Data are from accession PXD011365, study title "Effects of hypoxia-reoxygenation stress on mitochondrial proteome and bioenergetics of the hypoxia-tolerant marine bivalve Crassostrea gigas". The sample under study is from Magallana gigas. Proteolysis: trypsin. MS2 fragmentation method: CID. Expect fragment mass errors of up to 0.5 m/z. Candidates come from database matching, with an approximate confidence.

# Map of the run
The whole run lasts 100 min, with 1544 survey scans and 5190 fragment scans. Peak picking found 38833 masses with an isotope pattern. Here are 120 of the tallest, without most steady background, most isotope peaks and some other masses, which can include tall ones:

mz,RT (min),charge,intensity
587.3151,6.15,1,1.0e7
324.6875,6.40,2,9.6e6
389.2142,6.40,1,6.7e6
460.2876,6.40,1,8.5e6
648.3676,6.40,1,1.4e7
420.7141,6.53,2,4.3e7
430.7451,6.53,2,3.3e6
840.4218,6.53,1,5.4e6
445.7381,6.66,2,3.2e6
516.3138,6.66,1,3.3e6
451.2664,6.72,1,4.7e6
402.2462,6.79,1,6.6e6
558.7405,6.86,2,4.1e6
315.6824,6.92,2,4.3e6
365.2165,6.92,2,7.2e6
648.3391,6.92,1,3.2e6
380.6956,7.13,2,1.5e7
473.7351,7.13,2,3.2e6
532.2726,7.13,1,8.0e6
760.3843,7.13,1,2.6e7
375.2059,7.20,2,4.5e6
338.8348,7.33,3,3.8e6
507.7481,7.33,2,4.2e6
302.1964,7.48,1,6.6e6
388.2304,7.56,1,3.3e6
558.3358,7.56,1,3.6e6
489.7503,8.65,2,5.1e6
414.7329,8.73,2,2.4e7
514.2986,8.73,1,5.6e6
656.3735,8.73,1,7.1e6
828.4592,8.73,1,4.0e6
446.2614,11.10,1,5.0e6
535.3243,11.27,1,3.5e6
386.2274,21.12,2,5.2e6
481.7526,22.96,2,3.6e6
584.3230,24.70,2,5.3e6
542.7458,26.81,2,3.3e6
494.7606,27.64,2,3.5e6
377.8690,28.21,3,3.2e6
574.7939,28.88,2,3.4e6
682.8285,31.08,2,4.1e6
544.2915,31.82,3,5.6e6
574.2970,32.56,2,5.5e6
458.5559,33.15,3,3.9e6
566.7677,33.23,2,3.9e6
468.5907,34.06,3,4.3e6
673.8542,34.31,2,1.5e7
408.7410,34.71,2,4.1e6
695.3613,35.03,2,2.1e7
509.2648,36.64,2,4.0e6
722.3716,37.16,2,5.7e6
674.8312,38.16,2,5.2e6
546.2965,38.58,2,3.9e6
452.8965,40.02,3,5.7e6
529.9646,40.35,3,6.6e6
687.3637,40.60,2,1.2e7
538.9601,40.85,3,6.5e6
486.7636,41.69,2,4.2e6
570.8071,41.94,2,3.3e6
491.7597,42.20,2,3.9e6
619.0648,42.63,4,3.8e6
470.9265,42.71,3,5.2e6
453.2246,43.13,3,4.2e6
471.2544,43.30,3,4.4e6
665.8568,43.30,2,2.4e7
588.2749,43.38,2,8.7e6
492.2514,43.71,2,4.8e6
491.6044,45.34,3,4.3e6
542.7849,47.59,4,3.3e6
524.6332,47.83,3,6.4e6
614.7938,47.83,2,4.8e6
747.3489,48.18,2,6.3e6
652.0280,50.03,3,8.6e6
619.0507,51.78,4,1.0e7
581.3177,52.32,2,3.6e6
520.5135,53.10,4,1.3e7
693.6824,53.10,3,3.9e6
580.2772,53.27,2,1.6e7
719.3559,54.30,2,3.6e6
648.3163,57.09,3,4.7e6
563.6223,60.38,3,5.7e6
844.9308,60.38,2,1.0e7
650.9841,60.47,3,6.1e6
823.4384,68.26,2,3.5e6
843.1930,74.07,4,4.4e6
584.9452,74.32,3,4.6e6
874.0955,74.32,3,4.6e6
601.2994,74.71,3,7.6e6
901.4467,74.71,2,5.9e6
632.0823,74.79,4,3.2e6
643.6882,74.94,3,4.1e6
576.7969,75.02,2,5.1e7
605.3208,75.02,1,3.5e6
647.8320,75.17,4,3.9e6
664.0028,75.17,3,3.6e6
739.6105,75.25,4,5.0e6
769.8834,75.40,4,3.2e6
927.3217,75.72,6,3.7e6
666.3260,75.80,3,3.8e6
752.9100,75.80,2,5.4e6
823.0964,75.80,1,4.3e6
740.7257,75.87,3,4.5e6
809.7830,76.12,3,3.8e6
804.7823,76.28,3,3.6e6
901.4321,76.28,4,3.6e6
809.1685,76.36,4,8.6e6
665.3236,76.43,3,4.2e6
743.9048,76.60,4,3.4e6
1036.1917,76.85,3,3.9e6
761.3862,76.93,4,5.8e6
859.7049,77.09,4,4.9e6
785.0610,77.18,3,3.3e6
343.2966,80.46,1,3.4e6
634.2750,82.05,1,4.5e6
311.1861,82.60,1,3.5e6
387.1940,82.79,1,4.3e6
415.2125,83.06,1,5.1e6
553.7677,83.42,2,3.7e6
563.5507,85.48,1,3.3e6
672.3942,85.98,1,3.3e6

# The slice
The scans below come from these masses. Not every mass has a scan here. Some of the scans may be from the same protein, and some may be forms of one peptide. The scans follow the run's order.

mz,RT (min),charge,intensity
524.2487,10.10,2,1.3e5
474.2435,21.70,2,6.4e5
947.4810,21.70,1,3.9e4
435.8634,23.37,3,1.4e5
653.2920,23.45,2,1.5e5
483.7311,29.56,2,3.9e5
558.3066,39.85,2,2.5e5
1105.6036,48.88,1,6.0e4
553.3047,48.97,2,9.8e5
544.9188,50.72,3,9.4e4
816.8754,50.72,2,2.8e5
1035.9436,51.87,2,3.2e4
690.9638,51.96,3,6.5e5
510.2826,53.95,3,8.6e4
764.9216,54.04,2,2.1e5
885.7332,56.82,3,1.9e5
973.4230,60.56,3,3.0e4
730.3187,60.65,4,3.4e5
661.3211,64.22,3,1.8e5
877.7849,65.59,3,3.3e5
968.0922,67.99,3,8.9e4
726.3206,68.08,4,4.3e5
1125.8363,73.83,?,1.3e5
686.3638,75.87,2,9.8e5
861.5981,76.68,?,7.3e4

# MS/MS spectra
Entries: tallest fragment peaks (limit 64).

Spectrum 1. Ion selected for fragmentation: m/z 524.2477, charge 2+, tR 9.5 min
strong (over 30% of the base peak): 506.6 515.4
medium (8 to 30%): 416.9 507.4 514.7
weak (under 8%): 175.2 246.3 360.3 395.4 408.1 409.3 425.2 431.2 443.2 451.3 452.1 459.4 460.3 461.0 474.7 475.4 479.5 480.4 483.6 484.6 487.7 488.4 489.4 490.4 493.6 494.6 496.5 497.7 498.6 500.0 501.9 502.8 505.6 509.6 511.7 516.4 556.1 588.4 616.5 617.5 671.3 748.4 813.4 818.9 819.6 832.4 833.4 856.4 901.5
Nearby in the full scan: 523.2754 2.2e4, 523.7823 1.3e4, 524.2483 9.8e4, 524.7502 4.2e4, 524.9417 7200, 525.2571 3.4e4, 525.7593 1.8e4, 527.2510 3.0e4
Call: QSPM(ox)LDNAR, firm, 99%
From: Cadherin domain-containing protein (A0A8W8I323, Magallana gigas)
What each peak is:
* 175.2 = y1
* 360.3 = y3
* 416.9 = y7^2
* 460.3 = b4
* 475.4 = y4
* 515.4 = precursor-18^2
* 588.4 = y5
* 832.4 = y7
* 833.4 = y7 M+1
* 856.4 = b8-17

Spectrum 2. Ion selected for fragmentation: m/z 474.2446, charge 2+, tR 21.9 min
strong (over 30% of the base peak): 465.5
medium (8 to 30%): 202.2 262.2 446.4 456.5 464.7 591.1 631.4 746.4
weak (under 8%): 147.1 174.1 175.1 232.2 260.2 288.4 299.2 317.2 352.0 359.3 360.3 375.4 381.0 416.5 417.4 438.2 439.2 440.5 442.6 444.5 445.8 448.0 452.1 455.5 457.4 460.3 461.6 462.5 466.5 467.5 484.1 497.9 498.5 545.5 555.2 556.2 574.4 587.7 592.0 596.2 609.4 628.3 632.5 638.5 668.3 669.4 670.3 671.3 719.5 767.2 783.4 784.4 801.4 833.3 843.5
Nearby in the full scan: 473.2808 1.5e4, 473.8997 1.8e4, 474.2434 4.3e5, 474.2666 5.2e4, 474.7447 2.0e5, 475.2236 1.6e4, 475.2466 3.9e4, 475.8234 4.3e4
Call: NSDGSNLLK, good, 95%
From: Cadherin domain-containing protein (A0A8W8I323, Magallana gigas)
What each peak is:
* 147.1 = y1
* 174.1 = a2
* 202.2 = b2
* 260.2 = y2
* 465.5 = precursor-18^2
* 631.4 = y6
* 632.5 = y6 M+1
* 671.3 = b7-17
* 746.4 = y7
* 783.4 = b8-18
* 784.4 = b8-17

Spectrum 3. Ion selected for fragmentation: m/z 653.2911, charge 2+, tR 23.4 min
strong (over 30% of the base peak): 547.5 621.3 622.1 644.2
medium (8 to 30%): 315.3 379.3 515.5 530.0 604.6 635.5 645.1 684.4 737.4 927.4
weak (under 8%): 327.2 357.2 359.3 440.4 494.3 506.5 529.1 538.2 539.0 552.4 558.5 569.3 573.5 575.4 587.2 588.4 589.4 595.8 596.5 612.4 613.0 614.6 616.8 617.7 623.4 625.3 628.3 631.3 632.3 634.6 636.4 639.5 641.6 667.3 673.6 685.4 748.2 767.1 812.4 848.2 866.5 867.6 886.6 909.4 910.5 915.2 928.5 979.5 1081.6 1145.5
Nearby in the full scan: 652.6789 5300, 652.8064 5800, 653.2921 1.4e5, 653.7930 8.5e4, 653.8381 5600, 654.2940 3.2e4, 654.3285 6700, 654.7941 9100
Call: PDNLEDKDGM(ox)R, firm, 99%
From: Receptor protein-tyrosine kinase (A0A8W8I5B9, Magallana gigas)
What each peak is:
* 327.2 = b3
* 379.3 = y3
* 440.4 = b4
* 494.3 = y4
* 547.5 = y9^2
* 552.4 = b5-17
* 569.3 = b5
* 604.6 = y10^2 or y5-18
* 622.1 = y5
* 644.2 = precursor-18^2
* 667.3 = b6-17
* 684.4 = b6
* 685.4 = b6 M+1
* 737.4 = y6
* 812.4 = b7
* 866.5 = y7
* 867.6 = y7 M+1
* 909.4 = b8-18
* 927.4 = b8
* 928.5 = b8 M+1
* 979.5 = y8

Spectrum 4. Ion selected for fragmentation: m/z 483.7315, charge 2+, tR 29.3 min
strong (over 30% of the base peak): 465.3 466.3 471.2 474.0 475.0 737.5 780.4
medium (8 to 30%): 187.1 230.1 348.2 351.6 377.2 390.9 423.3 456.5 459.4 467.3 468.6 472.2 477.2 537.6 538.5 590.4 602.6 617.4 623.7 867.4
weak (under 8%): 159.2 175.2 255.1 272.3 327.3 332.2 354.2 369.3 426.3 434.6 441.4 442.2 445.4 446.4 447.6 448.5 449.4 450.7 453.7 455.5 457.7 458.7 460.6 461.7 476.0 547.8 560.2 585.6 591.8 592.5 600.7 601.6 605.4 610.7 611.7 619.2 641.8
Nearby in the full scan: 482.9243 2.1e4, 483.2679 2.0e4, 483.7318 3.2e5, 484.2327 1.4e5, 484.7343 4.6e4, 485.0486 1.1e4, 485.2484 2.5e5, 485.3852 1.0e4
Call: NDFLESNK, firm, 99%
From: a variant or close relative of Receptor protein-tyrosine kinase (A0A8W8I5B9, Magallana gigas)
What each peak is:
* 230.1 = b2
* 348.2 = y3
* 369.3 = y6^2
* 377.2 = b3
* 475.0 = precursor-18^2
* 477.2 = y4
* 590.4 = y5
* 619.2 = b5
* 737.5 = y6

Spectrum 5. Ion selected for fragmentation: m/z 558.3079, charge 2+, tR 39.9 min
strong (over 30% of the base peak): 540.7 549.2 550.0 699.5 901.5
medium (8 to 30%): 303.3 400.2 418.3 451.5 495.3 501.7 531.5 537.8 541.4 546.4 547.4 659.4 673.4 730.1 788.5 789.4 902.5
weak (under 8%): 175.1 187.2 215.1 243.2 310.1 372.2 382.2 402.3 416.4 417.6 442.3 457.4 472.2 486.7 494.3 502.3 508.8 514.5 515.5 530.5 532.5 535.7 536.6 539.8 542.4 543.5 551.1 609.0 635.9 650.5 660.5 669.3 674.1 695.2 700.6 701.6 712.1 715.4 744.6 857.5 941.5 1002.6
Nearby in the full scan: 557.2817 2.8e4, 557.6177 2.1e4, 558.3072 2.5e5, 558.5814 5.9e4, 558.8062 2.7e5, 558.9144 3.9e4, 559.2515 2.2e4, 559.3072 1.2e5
Call: ITLEQDLQR, firm, 99%
From: Myosin motor domain-containing protein (A0A8W8K1C0, Magallana gigas)
What each peak is:
* 175.1 = y1
* 187.2 = a2
* 215.1 = b2
* 303.3 = y2
* 416.4 = y3
* 451.5 = y7^2
* 457.4 = b4
* 531.5 = y4
* 532.5 = y4 M+1
* 549.2 = precursor-18^2
* 659.4 = y5
* 660.5 = y5 M+1
* 788.5 = y6
* 789.4 = y6 M+1
* 901.5 = y7
* 902.5 = y7 M+1
* 941.5 = b8
* 1002.6 = y8

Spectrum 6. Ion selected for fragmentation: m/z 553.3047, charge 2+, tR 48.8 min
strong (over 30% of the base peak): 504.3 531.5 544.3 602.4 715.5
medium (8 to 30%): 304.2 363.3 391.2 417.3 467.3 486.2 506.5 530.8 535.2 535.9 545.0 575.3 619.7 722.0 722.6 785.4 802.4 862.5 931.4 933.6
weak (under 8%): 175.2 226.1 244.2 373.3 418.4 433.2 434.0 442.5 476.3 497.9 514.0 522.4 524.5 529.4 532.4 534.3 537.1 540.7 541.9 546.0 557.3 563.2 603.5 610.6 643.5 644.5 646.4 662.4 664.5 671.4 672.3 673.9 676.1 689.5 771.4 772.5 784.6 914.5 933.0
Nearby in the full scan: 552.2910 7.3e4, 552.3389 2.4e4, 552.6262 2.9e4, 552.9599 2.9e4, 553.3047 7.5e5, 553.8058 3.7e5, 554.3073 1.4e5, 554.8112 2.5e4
Call: ATAFLANIER, firm, 99%
From: Receptor protein-tyrosine kinase (A0A8W8I5B9, Magallana gigas)
What each peak is:
* 175.2 = y1
* 226.1 = b3-18
* 244.2 = b3
* 304.2 = y2
* 363.3 = a4
* 373.3 = b4-18
* 391.2 = b4
* 417.3 = y3
* 418.4 = y3 M+1
* 467.3 = y8^2
* 486.2 = b5-18
* 504.3 = b5
* 531.5 = y4
* 532.4 = y4 M+1
* 544.3 = precursor-18^2
* 557.3 = b6-18
* 575.3 = b6
* 602.4 = y5
* 603.5 = y5 M+1
* 671.4 = b7-18
* 672.3 = b7-17
* 689.5 = b7
* 715.5 = y6
* 784.6 = b8-18
* 785.4 = b8-17
* 802.4 = b8
* 862.5 = y7
* 914.5 = b9-17
* 931.4 = b9
* 933.6 = y8

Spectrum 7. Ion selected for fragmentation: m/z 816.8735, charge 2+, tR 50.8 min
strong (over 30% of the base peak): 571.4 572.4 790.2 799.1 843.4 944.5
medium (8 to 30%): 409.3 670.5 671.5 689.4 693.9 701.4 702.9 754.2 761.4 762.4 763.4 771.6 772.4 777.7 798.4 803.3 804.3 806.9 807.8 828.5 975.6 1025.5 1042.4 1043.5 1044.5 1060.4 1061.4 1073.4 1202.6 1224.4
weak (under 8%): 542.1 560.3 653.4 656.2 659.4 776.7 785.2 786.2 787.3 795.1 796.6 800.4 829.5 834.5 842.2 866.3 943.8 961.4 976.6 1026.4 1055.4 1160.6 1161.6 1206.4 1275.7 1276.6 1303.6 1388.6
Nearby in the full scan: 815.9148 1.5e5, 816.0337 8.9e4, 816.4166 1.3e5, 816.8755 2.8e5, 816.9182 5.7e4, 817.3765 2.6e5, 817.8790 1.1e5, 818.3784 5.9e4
Call: DLTTEETPSSYSFR, firm, 99%
From: Cadherin domain-containing protein (A0A8W8I323, Magallana gigas)
What each peak is:
* 409.3 = y3
* 542.1 = b5-18
* 560.3 = b5
* 659.4 = y5
* 689.4 = b6
* 693.9 = y12-18^2
* 702.9 = y12^2
* 772.4 = b7-18
* 790.2 = b7
* 807.8 = precursor-18^2
* 843.4 = y7
* 944.5 = y8
* 1043.5 = b10-18
* 1044.5 = b10-18 M+1
* 1055.4 = y9-18
* 1073.4 = y9
* 1202.6 = y10
* 1206.4 = b11-18
* 1224.4 = b11
* 1303.6 = y11

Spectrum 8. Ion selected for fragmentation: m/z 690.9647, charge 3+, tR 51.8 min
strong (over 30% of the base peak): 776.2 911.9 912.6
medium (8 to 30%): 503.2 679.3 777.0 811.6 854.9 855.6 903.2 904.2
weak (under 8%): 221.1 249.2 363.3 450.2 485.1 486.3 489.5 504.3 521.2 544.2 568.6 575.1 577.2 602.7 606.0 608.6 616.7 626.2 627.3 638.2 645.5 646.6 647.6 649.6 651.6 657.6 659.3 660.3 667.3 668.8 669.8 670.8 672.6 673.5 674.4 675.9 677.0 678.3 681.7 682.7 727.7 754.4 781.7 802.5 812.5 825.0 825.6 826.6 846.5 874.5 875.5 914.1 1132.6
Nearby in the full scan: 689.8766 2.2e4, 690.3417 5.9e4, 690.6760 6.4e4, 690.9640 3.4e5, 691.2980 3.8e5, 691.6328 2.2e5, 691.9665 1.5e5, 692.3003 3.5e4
Call: TFNSAPSDDFYYYSEKH, firm, 99%
From: Receptor protein-tyrosine kinase (A0A8W8I5B9, Magallana gigas)
What each peak is:
* 221.1 = a2
* 249.2 = b2
* 450.2 = b4
* 503.2 = b5-18
* 521.2 = b5
* 776.2 = y12^2
* 811.6 = y13^2
* 854.9 = y14^2
* 903.2 = y15-18^2 or y15-17^2
* 911.9 = y15^2

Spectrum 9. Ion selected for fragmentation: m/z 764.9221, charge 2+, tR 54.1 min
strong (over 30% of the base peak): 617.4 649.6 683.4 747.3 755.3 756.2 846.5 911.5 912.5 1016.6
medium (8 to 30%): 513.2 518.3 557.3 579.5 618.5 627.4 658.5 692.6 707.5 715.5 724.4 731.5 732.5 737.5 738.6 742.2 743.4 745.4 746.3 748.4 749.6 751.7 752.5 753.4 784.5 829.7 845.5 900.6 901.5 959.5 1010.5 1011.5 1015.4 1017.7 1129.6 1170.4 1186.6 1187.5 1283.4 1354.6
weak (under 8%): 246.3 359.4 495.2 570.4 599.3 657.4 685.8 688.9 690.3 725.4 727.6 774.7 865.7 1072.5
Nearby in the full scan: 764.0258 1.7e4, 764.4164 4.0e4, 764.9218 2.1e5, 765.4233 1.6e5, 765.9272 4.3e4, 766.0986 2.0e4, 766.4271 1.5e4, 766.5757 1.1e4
Call: ASQLIGITQEELAR, firm, 99%
From: Myosin motor domain-containing protein (A0A8W8K1C0, Magallana gigas)
What each peak is:
* 246.3 = y2
* 359.4 = y3
* 495.2 = b5-18
* 513.2 = b5
* 570.4 = b6
* 599.3 = y5-18
* 617.4 = y5
* 618.5 = y5 M+1
* 683.4 = b7
* 685.8 = y12^2
* 745.4 = y6
* 784.5 = b8
* 846.5 = y7
* 959.5 = y8
* 1016.6 = y9
* 1017.7 = y9 M+1
* 1129.6 = y10
* 1354.6 = b13

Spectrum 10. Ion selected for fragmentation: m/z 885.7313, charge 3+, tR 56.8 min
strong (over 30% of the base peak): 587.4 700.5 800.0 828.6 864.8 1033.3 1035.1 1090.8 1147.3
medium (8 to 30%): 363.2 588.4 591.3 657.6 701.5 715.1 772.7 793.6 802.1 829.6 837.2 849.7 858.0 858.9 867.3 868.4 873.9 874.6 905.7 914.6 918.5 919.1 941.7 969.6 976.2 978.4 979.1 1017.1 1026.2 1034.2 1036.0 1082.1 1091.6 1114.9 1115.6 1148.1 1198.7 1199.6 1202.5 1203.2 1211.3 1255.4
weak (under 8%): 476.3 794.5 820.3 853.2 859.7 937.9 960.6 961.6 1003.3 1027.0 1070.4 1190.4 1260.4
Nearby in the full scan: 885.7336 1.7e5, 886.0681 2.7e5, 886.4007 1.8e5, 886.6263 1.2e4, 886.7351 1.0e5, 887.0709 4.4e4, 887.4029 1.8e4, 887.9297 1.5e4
Call: M(ox)SQLDNDYEDDKDELQLPEVSR, firm, 99%
From: Prominin-1-A (A0A8W8IY87, Magallana gigas)
What each peak is:
* 363.2 = b3
* 476.3 = b4
* 587.4 = y5
* 588.4 = y5 M+1
* 591.3 = b5
* 657.6 = y11^2
* 700.5 = y6
* 701.5 = y6 M+1
* 715.1 = y12^2
* 772.7 = y13^2
* 793.6 = b13^2
* 820.3 = b7
* 828.6 = y7
* 829.6 = y7 M+1
* 858.0 = b14^2
* 914.6 = b15^2
* 918.5 = y15^2
* 941.7 = y8
* 969.6 = b16-18^2
* 976.2 = y16^2
* 978.4 = b16^2
* 1033.3 = y17^2
* 1035.1 = b17^2
* 1070.4 = y9
* 1090.8 = y18^2
* 1147.3 = y19^2
* 1211.3 = y20^2

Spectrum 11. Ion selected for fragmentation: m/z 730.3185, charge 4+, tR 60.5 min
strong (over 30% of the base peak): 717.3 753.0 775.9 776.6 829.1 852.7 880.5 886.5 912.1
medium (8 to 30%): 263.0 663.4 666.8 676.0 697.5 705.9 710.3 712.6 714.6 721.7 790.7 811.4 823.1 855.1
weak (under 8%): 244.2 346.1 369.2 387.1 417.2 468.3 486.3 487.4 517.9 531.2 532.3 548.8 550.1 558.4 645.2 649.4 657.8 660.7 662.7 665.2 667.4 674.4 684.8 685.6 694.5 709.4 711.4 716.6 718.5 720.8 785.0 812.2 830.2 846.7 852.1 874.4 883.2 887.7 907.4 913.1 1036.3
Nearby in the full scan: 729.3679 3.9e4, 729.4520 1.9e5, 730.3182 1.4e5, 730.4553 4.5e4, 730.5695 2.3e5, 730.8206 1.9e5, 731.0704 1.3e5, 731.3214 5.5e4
Relative to scan 8, the neutral mass is about 847.37 Da heavier. The peaks in common include that scan's y12^2, y13^2, y14^2 and y15^2.
Call: DM(ox)TADIGKTFNSAPSDDFYYYSEKH, good, 90%
From: Receptor protein-tyrosine kinase (A0A8W8I5B9, Magallana gigas)
What each peak is:
* 263.0 = b2
* 417.2 = b4-18
* 550.1 = b5
* 649.4 = b12^2
* 663.4 = y5 or b6
* 676.0 = b13-18^2
* 753.0 = y19^3
* 775.9 = y12^2
* 790.7 = y20^3
* 811.4 = y13^2
* 829.1 = y21^3
* 852.7 = y22^3
* 855.1 = y14^2
* 886.5 = y23^3
* 912.1 = y15^2
* 1036.3 = y17^2

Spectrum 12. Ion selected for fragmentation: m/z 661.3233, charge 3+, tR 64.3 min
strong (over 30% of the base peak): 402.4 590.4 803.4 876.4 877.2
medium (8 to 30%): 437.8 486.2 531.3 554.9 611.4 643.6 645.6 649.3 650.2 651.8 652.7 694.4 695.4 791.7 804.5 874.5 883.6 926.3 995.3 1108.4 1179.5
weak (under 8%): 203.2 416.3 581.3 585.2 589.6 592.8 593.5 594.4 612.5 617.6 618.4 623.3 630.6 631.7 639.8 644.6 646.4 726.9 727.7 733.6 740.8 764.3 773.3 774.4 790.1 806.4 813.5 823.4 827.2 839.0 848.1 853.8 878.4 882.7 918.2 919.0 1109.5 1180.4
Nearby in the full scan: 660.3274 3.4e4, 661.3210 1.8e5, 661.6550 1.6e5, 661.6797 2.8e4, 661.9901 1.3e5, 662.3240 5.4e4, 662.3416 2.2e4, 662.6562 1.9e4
Call: AGDIEYDSSGLAPLNNFAK, good, 90%
From: Prominin-1-A (A0A8W8IY87, Magallana gigas)
What each peak is:
* 402.4 = y7^2
* 437.8 = y8^2
* 486.2 = b5
* 554.9 = b11^2
* 581.3 = b12-18^2
* 590.4 = b12^2
* 649.3 = b6
* 650.2 = b6 M+1
* 764.3 = b7
* 803.4 = y7
* 804.5 = y7 M+1
* 813.5 = y15^2
* 823.4 = a8
* 874.5 = y8
* 995.3 = b10
* 1108.4 = b11
* 1109.5 = b11 M+1
* 1179.5 = b12
* 1180.4 = b12 M+1

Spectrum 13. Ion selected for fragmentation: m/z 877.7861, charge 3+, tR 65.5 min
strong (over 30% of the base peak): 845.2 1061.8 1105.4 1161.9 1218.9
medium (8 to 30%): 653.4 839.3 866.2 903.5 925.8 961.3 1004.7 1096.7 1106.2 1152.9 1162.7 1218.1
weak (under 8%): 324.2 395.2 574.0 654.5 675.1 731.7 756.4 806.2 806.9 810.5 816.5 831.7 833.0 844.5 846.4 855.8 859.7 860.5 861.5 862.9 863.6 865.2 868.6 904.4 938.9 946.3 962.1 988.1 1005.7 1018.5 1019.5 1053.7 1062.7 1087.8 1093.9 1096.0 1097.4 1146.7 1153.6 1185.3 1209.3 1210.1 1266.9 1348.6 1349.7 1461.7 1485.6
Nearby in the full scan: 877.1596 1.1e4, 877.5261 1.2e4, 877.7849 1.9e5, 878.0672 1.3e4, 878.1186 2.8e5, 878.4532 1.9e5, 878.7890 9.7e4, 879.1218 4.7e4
Call: VPILSNSATSTVLSDKDSYPYFAR, firm, 99%
From: G-protein coupled receptors family 3 profile domain-containing protein (A0A8W8K829, Magallana gigas)
What each peak is:
* 574.0 = y9^2
* 653.4 = y5
* 654.5 = y5 M+1
* 816.5 = y6
* 831.7 = y14^2
* 845.2 = y23^3
* 865.2 = b17^2
* 866.2 = y15-18^2
* 903.5 = y7
* 904.4 = y7 M+1
* 925.8 = y16^2
* 961.3 = y17^2
* 1004.7 = y18^2
* 1018.5 = y8
* 1019.5 = y8 M+1
* 1061.8 = y19^2
* 1105.4 = y20^2
* 1146.7 = y9
* 1161.9 = y21^2
* 1218.1 = y22^2
* 1348.6 = y11
* 1461.7 = y12

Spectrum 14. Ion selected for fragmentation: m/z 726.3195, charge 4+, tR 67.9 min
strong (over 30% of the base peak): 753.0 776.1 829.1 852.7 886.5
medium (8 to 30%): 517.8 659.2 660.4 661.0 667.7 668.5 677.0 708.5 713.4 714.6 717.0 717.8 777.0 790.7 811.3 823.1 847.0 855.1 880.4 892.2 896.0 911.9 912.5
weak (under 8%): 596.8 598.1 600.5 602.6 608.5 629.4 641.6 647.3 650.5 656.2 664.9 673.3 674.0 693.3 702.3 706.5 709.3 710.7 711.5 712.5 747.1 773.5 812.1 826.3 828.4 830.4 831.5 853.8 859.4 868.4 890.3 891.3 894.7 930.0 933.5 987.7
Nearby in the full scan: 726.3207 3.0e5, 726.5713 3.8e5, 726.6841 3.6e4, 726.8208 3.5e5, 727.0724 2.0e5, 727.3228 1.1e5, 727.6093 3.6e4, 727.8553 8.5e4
Against scan 11, this peptide measures about 16.00 Da lighter. Shared peaks include scan 11's y13^2, y14^2, y15^2, y19^3, y20^3, y21^3, y22^3 and y23^3.
Call: DMTADIGKTFNSAPSDDFYYYSEKH, firm, 99%
From: Receptor protein-tyrosine kinase (A0A8W8I5B9, Magallana gigas)
What each peak is:
* 517.8 = y12^3
* 647.3 = b6
* 677.0 = b13^2
* 753.0 = y19^3
* 776.1 = y12^2
* 790.7 = y20^3
* 811.3 = y13^2
* 829.1 = y21^3
* 852.7 = y22^3
* 855.1 = y14^2
* 886.5 = y23^3
* 911.9 = y15^2
* 933.5 = b9

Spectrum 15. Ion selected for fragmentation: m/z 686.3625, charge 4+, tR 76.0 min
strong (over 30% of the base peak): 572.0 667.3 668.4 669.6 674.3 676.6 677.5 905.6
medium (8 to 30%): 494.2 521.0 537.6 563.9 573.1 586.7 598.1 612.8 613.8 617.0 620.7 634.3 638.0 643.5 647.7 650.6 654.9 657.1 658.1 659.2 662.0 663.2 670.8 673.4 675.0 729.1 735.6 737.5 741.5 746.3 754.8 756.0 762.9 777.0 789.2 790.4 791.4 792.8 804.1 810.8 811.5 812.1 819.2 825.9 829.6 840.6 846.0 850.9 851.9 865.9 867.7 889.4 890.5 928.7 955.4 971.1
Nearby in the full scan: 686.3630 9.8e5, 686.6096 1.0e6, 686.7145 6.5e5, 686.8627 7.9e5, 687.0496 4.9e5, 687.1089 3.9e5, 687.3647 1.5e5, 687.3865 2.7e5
Call: no confident match

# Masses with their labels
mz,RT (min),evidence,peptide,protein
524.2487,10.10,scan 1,QSPM(ox)LDNAR,Cadherin domain-containing protein (A0A8W8I323)
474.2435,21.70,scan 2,NSDGSNLLK,Cadherin domain-containing protein (A0A8W8I323)
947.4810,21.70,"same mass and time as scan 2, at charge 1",NSDGSNLLK,Cadherin domain-containing protein (A0A8W8I323)
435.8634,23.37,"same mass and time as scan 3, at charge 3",PDNLEDKDGM(ox)R,Receptor protein-tyrosine kinase (A0A8W8I5B9)
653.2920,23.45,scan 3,PDNLEDKDGM(ox)R,Receptor protein-tyrosine kinase (A0A8W8I5B9)
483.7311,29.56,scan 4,NDFLESNK,a variant or close relative of Receptor protein-tyrosine kinase (A0A8W8I5B9)
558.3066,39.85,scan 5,ITLEQDLQR,Myosin motor domain-containing protein (A0A8W8K1C0)
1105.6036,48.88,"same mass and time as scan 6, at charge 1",ATAFLANIER,Receptor protein-tyrosine kinase (A0A8W8I5B9)
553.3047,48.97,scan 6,ATAFLANIER,Receptor protein-tyrosine kinase (A0A8W8I5B9)
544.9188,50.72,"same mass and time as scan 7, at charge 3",DLTTEETPSSYSFR,Cadherin domain-containing protein (A0A8W8I323)
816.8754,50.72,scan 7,DLTTEETPSSYSFR,Cadherin domain-containing protein (A0A8W8I323)
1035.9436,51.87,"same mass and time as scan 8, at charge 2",TFNSAPSDDFYYYSEKH,Receptor protein-tyrosine kinase (A0A8W8I5B9)
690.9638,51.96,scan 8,TFNSAPSDDFYYYSEKH,Receptor protein-tyrosine kinase (A0A8W8I5B9)
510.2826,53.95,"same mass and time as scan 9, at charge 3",ASQLIGITQEELAR,Myosin motor domain-containing protein (A0A8W8K1C0)
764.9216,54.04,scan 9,ASQLIGITQEELAR,Myosin motor domain-containing protein (A0A8W8K1C0)
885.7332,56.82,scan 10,M(ox)SQLDNDYEDDKDELQLPEVSR,Prominin-1-A (A0A8W8IY87)
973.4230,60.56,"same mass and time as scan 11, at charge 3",DM(ox)TADIGKTFNSAPSDDFYYYSEKH,Receptor protein-tyrosine kinase (A0A8W8I5B9)
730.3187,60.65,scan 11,DM(ox)TADIGKTFNSAPSDDFYYYSEKH,Receptor protein-tyrosine kinase (A0A8W8I5B9)
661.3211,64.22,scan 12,AGDIEYDSSGLAPLNNFAK,Prominin-1-A (A0A8W8IY87)
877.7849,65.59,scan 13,VPILSNSATSTVLSDKDSYPYFAR,G-protein coupled receptors family 3 profile domain-containing protein (A0A8W8K829)
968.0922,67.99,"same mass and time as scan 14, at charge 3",DMTADIGKTFNSAPSDDFYYYSEKH,Receptor protein-tyrosine kinase (A0A8W8I5B9)
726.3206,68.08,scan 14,DMTADIGKTFNSAPSDDFYYYSEKH,Receptor protein-tyrosine kinase (A0A8W8I5B9)
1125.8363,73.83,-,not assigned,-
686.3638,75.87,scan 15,not assigned,-
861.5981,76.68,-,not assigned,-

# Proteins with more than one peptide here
- Scans 1, 2 and 7: 3 peptides of Cadherin domain-containing protein (A0A8W8I323, Magallana gigas). These scans cover residues 395-403, 2281-2289 and 2494-2507 of its 4141 residues.
- Scans 3, 4, 6, 8, 11 and 14: 5 peptides of Receptor protein-tyrosine kinase (A0A8W8I5B9, Magallana gigas) or of its close relatives.
- Scans 5 and 9: 2 peptides of Myosin motor domain-containing protein (A0A8W8K1C0, Magallana gigas). These scans cover residues 669-682 and 1447-1455 of its 1959 residues.
- Scans 10 and 12: 2 peptides of Prominin-1-A (A0A8W8IY87, Magallana gigas). These scans cover residues 60-78 and 838-859 of its 890 residues.